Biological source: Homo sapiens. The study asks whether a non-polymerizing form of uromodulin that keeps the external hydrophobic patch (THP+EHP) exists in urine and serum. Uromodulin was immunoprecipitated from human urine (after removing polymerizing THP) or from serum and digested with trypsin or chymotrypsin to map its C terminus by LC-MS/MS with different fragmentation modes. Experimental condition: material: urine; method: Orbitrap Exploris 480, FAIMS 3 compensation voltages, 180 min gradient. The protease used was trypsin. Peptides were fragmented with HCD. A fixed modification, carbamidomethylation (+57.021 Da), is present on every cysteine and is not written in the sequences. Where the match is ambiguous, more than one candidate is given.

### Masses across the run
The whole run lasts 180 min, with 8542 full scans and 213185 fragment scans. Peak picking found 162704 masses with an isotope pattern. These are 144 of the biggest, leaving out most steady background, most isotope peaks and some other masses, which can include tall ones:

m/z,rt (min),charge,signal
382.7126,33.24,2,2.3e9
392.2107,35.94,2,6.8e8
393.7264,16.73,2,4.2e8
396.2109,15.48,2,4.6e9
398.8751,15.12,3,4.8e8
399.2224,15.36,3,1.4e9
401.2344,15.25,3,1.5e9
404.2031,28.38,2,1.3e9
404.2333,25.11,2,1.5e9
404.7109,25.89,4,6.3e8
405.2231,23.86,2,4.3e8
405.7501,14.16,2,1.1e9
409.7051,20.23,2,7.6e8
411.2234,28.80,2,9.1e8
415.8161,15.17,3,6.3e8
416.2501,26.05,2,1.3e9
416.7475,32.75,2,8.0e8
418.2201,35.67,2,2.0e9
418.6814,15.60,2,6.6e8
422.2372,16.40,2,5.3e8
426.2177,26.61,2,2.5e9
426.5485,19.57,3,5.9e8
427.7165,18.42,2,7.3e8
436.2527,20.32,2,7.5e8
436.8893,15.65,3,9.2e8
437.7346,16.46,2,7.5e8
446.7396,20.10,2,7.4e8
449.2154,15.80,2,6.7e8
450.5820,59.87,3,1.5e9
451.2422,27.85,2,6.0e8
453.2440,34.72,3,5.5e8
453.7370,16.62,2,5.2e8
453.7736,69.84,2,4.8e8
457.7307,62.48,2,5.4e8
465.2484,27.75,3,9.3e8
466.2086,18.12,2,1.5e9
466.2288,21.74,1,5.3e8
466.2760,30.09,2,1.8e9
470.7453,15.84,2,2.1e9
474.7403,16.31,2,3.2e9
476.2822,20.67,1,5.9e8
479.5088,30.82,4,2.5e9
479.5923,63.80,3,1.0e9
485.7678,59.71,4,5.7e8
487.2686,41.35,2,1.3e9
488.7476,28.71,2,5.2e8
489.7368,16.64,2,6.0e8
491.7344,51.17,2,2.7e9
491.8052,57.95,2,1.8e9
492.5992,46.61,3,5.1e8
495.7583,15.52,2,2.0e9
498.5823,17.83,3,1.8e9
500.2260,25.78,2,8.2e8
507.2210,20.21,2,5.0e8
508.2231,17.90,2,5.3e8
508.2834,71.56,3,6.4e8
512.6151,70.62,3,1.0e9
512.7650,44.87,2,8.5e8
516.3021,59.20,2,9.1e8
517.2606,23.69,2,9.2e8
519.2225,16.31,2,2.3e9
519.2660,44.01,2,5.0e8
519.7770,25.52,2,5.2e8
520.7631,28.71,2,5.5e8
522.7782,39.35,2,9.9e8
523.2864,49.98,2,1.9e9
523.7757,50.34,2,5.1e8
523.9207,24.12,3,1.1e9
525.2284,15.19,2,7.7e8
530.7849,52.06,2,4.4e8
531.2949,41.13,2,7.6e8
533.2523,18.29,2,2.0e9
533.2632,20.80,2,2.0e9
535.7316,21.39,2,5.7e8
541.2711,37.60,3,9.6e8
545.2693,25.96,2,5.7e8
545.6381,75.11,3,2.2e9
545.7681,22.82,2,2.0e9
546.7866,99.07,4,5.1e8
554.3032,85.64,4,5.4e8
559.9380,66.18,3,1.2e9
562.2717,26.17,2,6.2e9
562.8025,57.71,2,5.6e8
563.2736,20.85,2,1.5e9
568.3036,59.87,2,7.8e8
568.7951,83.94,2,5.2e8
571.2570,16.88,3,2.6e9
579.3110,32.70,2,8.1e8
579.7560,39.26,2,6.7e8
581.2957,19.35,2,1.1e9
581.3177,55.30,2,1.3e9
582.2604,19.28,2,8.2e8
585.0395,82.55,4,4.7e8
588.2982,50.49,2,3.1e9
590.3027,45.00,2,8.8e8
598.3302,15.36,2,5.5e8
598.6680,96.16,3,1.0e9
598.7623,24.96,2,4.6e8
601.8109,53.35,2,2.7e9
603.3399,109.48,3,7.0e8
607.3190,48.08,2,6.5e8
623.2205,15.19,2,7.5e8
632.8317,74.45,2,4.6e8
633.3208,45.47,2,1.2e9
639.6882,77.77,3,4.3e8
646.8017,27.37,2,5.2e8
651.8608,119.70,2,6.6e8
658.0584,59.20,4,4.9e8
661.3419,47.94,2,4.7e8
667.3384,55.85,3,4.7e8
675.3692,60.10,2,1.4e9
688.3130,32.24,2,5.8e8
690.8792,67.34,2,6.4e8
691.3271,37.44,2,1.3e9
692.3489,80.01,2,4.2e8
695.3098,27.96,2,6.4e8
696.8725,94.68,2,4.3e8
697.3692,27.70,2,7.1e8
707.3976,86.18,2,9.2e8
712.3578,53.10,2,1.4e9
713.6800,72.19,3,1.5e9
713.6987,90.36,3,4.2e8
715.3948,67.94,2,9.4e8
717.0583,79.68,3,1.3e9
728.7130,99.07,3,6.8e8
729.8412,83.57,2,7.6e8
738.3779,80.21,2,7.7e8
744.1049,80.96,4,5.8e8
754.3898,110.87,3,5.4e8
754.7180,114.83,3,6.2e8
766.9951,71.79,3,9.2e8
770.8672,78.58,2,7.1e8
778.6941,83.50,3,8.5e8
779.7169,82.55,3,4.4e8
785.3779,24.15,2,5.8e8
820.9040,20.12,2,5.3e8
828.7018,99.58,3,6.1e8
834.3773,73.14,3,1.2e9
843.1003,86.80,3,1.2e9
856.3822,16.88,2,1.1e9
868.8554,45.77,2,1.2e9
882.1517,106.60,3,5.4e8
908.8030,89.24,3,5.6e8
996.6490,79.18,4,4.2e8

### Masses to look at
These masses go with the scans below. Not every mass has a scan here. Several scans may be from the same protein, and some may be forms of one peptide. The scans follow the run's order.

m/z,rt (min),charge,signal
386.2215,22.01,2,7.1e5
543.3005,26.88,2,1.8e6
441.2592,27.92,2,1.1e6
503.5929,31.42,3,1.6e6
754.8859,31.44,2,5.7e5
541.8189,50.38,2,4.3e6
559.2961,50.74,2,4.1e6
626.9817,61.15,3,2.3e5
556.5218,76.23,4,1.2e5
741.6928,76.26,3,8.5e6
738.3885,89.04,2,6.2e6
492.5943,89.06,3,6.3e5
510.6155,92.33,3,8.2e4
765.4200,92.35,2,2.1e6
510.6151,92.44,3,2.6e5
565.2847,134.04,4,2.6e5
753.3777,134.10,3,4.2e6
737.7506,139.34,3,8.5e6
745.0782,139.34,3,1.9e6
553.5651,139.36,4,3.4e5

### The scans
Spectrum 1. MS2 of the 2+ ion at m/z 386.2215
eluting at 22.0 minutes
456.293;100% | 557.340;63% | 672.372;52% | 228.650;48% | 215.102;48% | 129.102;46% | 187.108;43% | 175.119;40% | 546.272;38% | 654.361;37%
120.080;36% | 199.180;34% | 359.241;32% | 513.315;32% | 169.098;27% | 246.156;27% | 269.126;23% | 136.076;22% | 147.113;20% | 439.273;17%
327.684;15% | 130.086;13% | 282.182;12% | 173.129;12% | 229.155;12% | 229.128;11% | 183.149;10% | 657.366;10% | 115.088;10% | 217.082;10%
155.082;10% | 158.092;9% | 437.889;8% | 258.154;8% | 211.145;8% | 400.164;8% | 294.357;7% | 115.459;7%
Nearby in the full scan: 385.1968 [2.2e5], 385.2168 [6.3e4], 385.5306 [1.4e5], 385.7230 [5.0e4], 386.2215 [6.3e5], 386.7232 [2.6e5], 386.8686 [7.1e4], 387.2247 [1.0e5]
Hits:
#1 VDTPLAR	0.99
Source protein: Glutathione hydrolase 6 (GGT6, Q6P531)
Identified fragments: 158.092 -> y1-NH3+, 175.119 -> y1+, 183.149 -> PL-CO internal, 187.108 -> a2+, 211.145 -> PL internal, 215.102 -> b2+, 217.082 -> DT internal, 228.650 -> y4++, 229.128 -> y2-NH3+, 246.156 -> y2+, 282.182 -> PLA internal, 327.684 -> y6-H2O++, 359.241 -> y3+, 456.293 -> y4+, 557.340 -> y5+, 654.361 -> y6-H2O+, 672.372 -> y6+

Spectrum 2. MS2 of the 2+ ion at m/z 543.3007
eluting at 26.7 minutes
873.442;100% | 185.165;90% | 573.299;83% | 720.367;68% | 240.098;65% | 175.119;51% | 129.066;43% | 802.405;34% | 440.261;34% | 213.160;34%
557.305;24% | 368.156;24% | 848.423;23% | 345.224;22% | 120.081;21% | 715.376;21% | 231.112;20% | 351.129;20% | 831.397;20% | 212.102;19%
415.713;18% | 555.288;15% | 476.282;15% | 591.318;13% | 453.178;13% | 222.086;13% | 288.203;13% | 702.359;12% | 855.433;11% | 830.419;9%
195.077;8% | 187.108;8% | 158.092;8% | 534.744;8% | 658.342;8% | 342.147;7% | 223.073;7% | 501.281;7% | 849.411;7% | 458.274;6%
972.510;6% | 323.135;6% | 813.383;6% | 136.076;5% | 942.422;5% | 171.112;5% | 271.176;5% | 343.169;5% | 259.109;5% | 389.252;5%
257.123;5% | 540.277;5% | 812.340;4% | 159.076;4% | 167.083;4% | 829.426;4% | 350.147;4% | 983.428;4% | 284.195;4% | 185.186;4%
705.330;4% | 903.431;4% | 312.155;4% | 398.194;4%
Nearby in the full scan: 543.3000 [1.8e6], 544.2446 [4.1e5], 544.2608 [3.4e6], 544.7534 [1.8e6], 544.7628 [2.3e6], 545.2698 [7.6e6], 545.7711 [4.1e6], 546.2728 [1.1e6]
Hits:
#1 LVASGTPDVAR	0.99
Source protein: Glutathione hydrolase 6 (GGT6, Q6P531)
Identified fragments: 158.092 -> y1-NH3+, 175.119 -> y1+, 185.165 -> a2+, 213.160 -> b2+, 284.195 -> b3+, 312.155 -> PDV internal, 345.224 -> y3+, 540.277 -> y5-NH3+, 557.305 -> y5+, 715.376 -> y7+, 802.405 -> y8+, 855.433 -> y9-H2O+, 873.442 -> y9+, 972.510 -> y10+

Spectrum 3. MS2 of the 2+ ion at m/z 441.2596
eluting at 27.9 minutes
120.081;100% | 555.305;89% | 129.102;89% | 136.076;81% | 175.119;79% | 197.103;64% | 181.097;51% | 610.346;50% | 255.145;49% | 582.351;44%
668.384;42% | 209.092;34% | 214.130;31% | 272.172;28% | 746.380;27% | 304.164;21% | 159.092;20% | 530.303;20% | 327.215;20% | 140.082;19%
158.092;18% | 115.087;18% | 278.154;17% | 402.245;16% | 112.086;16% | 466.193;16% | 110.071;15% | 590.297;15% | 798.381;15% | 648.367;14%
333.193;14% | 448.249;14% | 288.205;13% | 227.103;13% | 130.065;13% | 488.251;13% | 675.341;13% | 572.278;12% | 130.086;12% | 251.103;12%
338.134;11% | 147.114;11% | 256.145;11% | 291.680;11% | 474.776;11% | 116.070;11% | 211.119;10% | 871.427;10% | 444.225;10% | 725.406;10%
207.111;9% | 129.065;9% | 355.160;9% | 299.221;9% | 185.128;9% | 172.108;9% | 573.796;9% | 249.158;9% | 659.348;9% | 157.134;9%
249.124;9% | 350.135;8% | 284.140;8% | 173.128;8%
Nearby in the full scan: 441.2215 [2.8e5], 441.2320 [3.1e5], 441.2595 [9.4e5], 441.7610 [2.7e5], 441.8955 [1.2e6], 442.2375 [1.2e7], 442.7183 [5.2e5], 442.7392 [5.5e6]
Hits:
#1 GRLPWPR	0.90
Source protein: Glutathione hydrolase 6 (GGT6, Q6P531)
Identified fragments: 112.086 -> imm R-NH3, 158.092 -> y1-NH3+, 159.092 -> imm W, 175.119 -> y1+, 197.103 -> b2-NH3+, 214.130 -> b2+, 255.145 -> y2-NH3+, 272.172 -> y2+, 278.154 -> y4++, 299.221 -> a3+, 327.215 -> b3+, 555.305 -> y4+, 582.351 -> a5+, 610.346 -> b5+, 668.384 -> y5+

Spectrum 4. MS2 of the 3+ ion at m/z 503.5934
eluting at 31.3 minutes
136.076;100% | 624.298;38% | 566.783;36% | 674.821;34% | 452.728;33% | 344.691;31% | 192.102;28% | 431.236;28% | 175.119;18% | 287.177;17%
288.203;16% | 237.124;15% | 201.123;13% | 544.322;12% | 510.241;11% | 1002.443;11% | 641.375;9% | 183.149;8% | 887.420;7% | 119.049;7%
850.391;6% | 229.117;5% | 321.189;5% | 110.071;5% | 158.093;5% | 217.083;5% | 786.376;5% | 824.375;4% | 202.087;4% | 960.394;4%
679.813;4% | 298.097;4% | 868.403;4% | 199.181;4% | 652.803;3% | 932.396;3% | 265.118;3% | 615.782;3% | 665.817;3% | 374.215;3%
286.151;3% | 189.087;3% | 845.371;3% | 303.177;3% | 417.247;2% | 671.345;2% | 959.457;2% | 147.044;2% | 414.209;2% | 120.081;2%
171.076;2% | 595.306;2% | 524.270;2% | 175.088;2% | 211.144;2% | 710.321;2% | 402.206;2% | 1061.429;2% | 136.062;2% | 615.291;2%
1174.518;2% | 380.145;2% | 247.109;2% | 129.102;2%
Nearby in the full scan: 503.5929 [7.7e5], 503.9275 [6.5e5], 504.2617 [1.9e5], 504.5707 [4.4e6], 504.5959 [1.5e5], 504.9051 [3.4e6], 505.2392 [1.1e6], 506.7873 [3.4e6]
Hits:
#1 LLCHADGTPLGAGAR	0.99
Source protein: Glutathione hydrolase 6 (GGT6, Q6P531)
Identified fragments: 110.071 -> imm H, 158.093 -> y1-NH3+, 175.119 -> y1+, 199.181 -> a2+, 286.151 -> y3-NH3+, 303.177 -> y3+, 321.189 -> y7++, 374.215 -> y4+, 414.209 -> y5-NH3+, 431.236 -> y5+, 524.270 -> b4+, 544.322 -> y6+, 595.306 -> b5+, 641.375 -> y7+, 710.321 -> b6+, 850.391 -> b8-H2O+, 868.403 -> b8+

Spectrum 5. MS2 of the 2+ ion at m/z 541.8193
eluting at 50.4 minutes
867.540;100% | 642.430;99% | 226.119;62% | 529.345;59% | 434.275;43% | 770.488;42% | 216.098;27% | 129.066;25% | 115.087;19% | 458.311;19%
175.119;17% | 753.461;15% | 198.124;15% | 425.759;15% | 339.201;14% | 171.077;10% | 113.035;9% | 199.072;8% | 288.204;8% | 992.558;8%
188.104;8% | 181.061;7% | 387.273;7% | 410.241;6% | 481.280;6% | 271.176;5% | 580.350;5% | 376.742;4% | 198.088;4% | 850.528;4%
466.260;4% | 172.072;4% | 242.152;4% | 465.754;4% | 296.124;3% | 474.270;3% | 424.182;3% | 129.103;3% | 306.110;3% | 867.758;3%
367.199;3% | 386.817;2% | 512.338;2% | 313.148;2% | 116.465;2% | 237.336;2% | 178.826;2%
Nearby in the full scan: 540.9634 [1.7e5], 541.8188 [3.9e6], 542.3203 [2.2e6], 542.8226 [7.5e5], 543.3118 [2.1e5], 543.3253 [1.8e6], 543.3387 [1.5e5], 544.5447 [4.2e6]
Hits:
#1 TNPQLAAVLR	0.99
Source protein: Glutathione hydrolase 6 (GGT6, Q6P531)
Identified fragments: 175.119 -> y1+, 188.104 -> a2+, 198.088 -> b2-H2O+, 198.124 -> PQ-CO internal, 199.072 -> b2-NH3+, 216.098 -> b2+, 226.119 -> PQ internal, 242.152 -> QL internal, 271.176 -> y2-NH3+, 288.204 -> y2+, 296.124 -> b3-NH3+, 313.148 -> b3+, 339.201 -> PQL internal, 387.273 -> y3+, 410.241 -> PQLA internal, 424.182 -> b4-NH3+, 425.759 -> y8-NH3++, 434.275 -> y8++, 458.311 -> y4+, 481.280 -> PQLAA internal, 529.345 -> y5+, 642.430 -> y6+, 753.461 -> y7-NH3+, 770.488 -> y7+, 867.540 -> y8+

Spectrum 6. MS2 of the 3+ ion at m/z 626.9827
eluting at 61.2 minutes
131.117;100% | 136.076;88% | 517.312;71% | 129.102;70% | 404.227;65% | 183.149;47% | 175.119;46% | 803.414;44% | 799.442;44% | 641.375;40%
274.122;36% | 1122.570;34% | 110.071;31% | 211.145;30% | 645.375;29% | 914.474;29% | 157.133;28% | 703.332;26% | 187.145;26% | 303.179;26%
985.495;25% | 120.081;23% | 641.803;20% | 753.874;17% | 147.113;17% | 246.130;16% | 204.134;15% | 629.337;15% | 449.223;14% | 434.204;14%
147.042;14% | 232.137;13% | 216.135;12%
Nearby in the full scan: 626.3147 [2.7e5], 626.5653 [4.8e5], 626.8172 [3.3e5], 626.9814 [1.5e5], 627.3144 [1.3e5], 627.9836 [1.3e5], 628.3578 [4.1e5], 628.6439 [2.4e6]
Against scan 4, this peptide measures about 370.17 Da heavier. The peaks in common include scan 4's y1+, y3+ and y7+. Moved by the same mass: that scan's y6+ to 914.474 (y10+ here).
Hits:
#1 LCPLLCHADGTPLGAGAR	0.99
Source protein: Glutathione hydrolase 6 (GGT6, Q6P531)
Identified fragments: 110.071 -> imm H, 175.119 -> y1+, 246.130 -> a2+, 274.122 -> b2+, 303.179 -> y3+, 449.223 -> y10-NH3++, 641.375 -> y7+, 641.803 -> y13++, 799.442 -> y9+, 803.414 -> y16++, 914.474 -> y10+, 1122.570 -> y12+

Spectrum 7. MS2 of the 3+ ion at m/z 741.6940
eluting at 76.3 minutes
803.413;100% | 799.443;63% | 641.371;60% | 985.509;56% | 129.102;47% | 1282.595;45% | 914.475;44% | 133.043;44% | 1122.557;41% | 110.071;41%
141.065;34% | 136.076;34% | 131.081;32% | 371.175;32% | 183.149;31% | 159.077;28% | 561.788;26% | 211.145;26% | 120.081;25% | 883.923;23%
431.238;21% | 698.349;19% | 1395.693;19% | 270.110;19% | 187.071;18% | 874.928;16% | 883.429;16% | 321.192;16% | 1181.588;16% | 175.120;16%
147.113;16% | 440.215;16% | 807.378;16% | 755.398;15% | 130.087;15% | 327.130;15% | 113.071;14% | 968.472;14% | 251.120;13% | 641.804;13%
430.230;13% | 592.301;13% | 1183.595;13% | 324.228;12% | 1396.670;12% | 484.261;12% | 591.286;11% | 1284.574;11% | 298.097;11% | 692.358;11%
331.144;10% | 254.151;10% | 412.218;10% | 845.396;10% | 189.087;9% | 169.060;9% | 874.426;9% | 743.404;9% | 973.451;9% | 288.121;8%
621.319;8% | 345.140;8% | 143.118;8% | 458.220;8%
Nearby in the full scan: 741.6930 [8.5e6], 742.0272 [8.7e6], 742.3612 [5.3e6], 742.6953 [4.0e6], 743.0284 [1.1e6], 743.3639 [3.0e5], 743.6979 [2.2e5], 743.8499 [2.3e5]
Relative to scan 6, the neutral mass is about 344.13 Da heavier. Shared peaks include scan 6's y1+, y7+, y9+, y10+, y12+, y13++ and y16++.
Hits:
#1 GTEGLCPLLCHADGTPLGAGAR	0.99
Source protein: Glutathione hydrolase 6 (GGT6, Q6P531)
Identified fragments: 110.071 -> imm H, 131.081 -> a2+, 133.043 -> imm C(cam), 141.065 -> b2-H2O+, 159.077 -> b2+, 169.060 -> EG-H2O internal, 175.120 -> y1+, 183.149 -> PL-CO internal, 187.071 -> EG internal, 211.145 -> PL internal, 270.110 -> b3-H2O+, 288.121 -> b3+, 298.097 -> CH internal, 321.192 -> y7++, 324.228 -> PLL internal, 327.130 -> b4-H2O+, 331.144 -> GLC internal, 345.140 -> b4+, 371.175 -> LCP internal, 430.230 -> a5+, 431.238 -> y5+, 440.215 -> b5-H2O+, 458.220 -> b5+, 484.261 -> y11-H2O++, 561.788 -> y12++, 621.319 -> PLLCH internal, 641.371 -> y7+, 641.804 -> y13++, 692.358 -> PLLCHA internal, 698.349 -> y14++, 799.443 -> y9+, 803.413 -> y16++, 874.426 -> y17-H2O++, 874.928 -> y17-NH3++, 883.429 -> y17++, 883.923 -> y17++ M+1, 914.475 -> y10+, 968.472 -> y19++, 985.509 -> y11+, 1122.557 -> y12+, 1282.595 -> y13+, 1395.693 -> y14+

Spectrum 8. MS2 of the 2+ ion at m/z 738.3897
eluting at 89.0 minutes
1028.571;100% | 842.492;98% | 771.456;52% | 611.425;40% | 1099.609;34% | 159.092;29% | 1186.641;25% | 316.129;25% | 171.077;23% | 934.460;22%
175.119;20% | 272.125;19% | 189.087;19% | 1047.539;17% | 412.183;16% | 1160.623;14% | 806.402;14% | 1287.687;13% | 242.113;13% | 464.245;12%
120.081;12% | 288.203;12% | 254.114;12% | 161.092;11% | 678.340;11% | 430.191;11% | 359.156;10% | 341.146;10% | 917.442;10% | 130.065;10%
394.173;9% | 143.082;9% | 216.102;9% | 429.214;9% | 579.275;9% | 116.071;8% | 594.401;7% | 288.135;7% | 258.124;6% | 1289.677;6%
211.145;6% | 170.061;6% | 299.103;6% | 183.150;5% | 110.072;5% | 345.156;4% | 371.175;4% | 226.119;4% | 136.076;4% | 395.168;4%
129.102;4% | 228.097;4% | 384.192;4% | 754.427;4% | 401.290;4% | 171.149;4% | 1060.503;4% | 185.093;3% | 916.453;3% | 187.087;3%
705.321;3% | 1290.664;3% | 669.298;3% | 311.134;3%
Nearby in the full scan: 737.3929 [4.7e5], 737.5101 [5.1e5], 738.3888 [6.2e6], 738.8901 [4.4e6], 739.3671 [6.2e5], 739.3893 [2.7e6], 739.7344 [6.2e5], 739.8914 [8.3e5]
Hits:
#1 STTSAWACPLILR	0.99
Source protein: Glutathione hydrolase 6 (GGT6, Q6P531)
Identified fragments: 159.092 -> imm W, 161.092 -> a2+, 171.077 -> b2-H2O+, 175.119 -> y1+, 183.150 -> PL-CO internal, 189.087 -> b2+, 211.145 -> PL internal, 258.124 -> AW internal, 272.125 -> b3-H2O+, 288.203 -> y2+, 345.156 -> SAW internal, 359.156 -> b4-H2O+, 371.175 -> CPL internal, 401.290 -> y3+, 430.191 -> b5-H2O+, 594.401 -> y5-NH3+, 611.425 -> y5+, 705.321 -> b7+, 754.427 -> y6-NH3+, 771.456 -> y6+, 842.492 -> y7+, 1028.571 -> y8+, 1099.609 -> y9+, 1186.641 -> y10+, 1287.687 -> y11+
Further peaks fit a co-eluting peptide: WELLQQVDTSTR, charge 2, m/z 738.38; its peaks: 316.129 -> b2+, 429.214 -> b3+, 464.245 -> y4+, 579.275 -> y5+, 678.340 -> y6+, 806.402 -> y7+, 934.460 -> y8+, 1047.539 -> y9+, 1160.623 -> y10+, 1289.677 -> y11+

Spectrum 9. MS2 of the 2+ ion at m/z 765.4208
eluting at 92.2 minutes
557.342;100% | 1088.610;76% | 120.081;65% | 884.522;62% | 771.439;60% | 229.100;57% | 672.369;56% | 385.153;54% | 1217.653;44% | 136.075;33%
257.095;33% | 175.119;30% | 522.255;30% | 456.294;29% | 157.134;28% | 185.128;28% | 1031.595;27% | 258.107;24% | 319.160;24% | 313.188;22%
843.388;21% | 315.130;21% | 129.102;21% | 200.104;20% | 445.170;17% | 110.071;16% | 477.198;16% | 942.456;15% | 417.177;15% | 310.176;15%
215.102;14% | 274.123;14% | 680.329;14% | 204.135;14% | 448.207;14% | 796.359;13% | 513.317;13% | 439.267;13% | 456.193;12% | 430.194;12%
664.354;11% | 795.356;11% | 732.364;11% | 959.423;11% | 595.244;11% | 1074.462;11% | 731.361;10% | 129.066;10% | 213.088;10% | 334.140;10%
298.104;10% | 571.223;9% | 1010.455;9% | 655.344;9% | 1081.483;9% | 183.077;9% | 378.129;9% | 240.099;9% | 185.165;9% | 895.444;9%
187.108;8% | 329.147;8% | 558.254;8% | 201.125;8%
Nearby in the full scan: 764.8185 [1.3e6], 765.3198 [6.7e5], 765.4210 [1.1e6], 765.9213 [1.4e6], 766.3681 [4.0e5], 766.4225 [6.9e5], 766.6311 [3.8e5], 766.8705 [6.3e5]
Relative to scan 1, this peptide measures about 758.40 Da heavier. Shared peaks include that scan's y1+, y4+, y5+ and y6+.
Hits:
#1 LAQEGFLVDTPLAR	0.99
Source protein: Glutathione hydrolase 6 (GGT6, Q6P531)
Identified fragments: 120.081 -> imm F, 157.134 -> a2+, 175.119 -> y1+, 185.128 -> b2+, 187.108 -> VD-CO internal, 200.104 -> AQ internal, 215.102 -> VD internal, 240.099 -> QE-H2O internal, 258.107 -> QE internal, 313.188 -> b3+, 315.130 -> QEG internal, 329.147 -> AQE internal, 334.140 -> EGF internal, 439.267 -> y4-NH3+, 456.294 -> y4+, 557.342 -> y5+, 655.344 -> y6-NH3+, 664.354 -> y12-H2O++, 672.369 -> y6+, 771.439 -> y7+, 884.522 -> y8+, 1031.595 -> y9+, 1088.610 -> y10+, 1217.653 -> y11+

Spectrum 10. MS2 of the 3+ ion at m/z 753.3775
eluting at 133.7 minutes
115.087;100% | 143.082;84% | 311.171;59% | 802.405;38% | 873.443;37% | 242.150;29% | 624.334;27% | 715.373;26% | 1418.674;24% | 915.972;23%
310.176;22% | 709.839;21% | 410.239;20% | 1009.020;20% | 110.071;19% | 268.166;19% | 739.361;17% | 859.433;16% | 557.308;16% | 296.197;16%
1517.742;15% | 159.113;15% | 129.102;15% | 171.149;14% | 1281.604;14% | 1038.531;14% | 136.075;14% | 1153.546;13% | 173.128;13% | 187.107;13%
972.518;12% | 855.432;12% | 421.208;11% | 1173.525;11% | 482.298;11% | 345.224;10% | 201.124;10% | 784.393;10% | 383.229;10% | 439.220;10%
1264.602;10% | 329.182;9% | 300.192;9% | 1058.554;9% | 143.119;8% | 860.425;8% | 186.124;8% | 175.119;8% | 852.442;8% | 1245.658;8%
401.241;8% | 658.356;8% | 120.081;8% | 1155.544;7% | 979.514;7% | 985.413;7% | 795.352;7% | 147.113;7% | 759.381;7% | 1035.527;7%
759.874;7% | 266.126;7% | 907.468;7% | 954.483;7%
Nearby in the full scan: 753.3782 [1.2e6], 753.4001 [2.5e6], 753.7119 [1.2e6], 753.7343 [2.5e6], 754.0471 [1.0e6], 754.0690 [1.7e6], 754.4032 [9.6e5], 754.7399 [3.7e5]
Relative to scan 2, this peptide measures about 1172.52 Da heavier. The peaks in common include that scan's y1+, y3+, y5+, y7+, y8+, y9+ and y10+.
Hits:
#1 GSLDDTEADVLGLVASGTPDVAR	0.90
Source protein: Glutathione hydrolase 6 (GGT6, Q6P531)
Identified fragments: 175.119 -> y1+, 345.224 -> y3+, 557.308 -> y5+, 658.356 -> y6+, 715.373 -> y7+, 784.393 -> y8-H2O+, 802.405 -> y8+, 855.432 -> y9-H2O+, 873.443 -> y9+, 972.518 -> y10+, 985.413 -> b10-H2O+, 1173.525 -> b12+

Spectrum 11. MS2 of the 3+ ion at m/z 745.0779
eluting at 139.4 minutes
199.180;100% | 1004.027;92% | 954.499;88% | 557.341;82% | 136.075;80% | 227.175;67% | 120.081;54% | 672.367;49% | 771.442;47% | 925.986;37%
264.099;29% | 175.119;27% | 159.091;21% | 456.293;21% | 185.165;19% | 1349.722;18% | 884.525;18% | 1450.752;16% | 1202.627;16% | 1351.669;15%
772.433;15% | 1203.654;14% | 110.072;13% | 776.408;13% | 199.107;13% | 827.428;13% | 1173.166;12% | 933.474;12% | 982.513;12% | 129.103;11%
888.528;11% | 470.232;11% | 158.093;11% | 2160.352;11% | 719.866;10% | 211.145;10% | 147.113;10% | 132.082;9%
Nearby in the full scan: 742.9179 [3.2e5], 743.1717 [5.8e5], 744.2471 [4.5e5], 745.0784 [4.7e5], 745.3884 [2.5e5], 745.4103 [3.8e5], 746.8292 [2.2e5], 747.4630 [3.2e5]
Relative to scan 9, this peptide measures about 703.38 Da heavier. The peaks in common include that scan's y1+, y4+, y5+, y6+, y7+ and y8+.
Hits:
#1 LLVGPTTLAQEGFLVDTPLAR, carrying a sodium ion in place of a proton (+21.982 Da) at an undetermined site	0.90
Source protein: Glutathione hydrolase 6 (GGT6, Q6P531)
Identified fragments: 120.081 -> imm F, 158.093 -> y1-NH3+, 175.119 -> y1+, 199.107 -> PT internal, 199.180 -> a2+, 211.145 -> PL internal, 227.175 -> b2+, 456.293 -> y4+, 557.341 -> y5+, 672.367 -> y6+, 719.866 -> y13++, 771.442 -> y7+, 776.408 -> y14++, 884.525 -> y8+, 925.986 -> y17++, 954.499 -> y18++, 1004.027 -> y19++, 1202.627 -> b12+, 1349.722 -> b13+

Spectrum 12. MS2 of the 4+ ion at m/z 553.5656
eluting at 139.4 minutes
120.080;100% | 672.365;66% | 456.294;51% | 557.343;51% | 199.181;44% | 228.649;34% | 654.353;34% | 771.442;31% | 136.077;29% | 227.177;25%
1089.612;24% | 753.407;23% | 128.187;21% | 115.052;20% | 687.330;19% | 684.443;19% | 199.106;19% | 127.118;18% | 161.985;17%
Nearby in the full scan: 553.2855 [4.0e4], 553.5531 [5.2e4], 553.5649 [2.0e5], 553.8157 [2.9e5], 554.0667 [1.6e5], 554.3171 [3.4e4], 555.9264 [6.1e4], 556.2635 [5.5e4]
Against scan 11, the neutral mass is about 21.98 Da lighter. Shared peaks include scan 11's b2+, y4+, y5+, y6+ and y7+.
Hits:
#1 LLVGPTTLAQEGFLVDTPLAR	0.90
Source protein: Glutathione hydrolase 6 (GGT6, Q6P531)
Identified fragments: 120.080 -> imm F, 199.106 -> PT internal, 199.181 -> a2+, 227.177 -> b2+, 228.649 -> y4++, 456.294 -> y4+, 557.343 -> y5+, 654.353 -> y6-H2O+, 672.365 -> y6+, 771.442 -> y7+

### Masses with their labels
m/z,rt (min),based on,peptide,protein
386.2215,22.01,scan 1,VDTPLAR,GGT6
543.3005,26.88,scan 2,LVASGTPDVAR,GGT6
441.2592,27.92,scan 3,GRLPWPR,GGT6
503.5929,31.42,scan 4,LLCHADGTPLGAGAR,GGT6
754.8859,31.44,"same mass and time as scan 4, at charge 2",LLCHADGTPLGAGAR,GGT6
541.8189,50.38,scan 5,TNPQLAAVLR,GGT6
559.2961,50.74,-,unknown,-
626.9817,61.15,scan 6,LCPLLCHADGTPLGAGAR,GGT6
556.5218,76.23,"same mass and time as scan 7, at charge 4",GTEGLCPLLCHADGTPLGAGAR,GGT6
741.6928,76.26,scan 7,GTEGLCPLLCHADGTPLGAGAR,GGT6
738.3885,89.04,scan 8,STTSAWACPLILR,GGT6
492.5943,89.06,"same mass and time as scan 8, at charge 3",STTSAWACPLILR,GGT6
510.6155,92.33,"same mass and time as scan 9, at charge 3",LAQEGFLVDTPLAR,GGT6
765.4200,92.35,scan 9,LAQEGFLVDTPLAR,GGT6
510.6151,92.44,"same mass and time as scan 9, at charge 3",LAQEGFLVDTPLAR,GGT6
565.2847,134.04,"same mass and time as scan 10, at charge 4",GSLDDTEADVLGLVASGTPDVAR,GGT6
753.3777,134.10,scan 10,GSLDDTEADVLGLVASGTPDVAR,GGT6
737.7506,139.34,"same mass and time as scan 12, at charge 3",LLVGPTTLAQEGFLVDTPLAR,GGT6
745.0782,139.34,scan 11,"LLVGPTTLAQEGFLVDTPLAR, carrying a sodium ion in place of a proton (+21.982 Da) at an undetermined site",GGT6
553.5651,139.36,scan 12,LLVGPTTLAQEGFLVDTPLAR,GGT6

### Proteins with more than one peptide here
- Scans 1, 2, 3, 4, 5, 6, 7, 8, 9, 10, 11 and 12: 11 peptides of Glutathione hydrolase 6 (GGT6, Q6P531). These scans cover residues 194-221, 227-248, 250-259 and 393-428 of its 493 residues.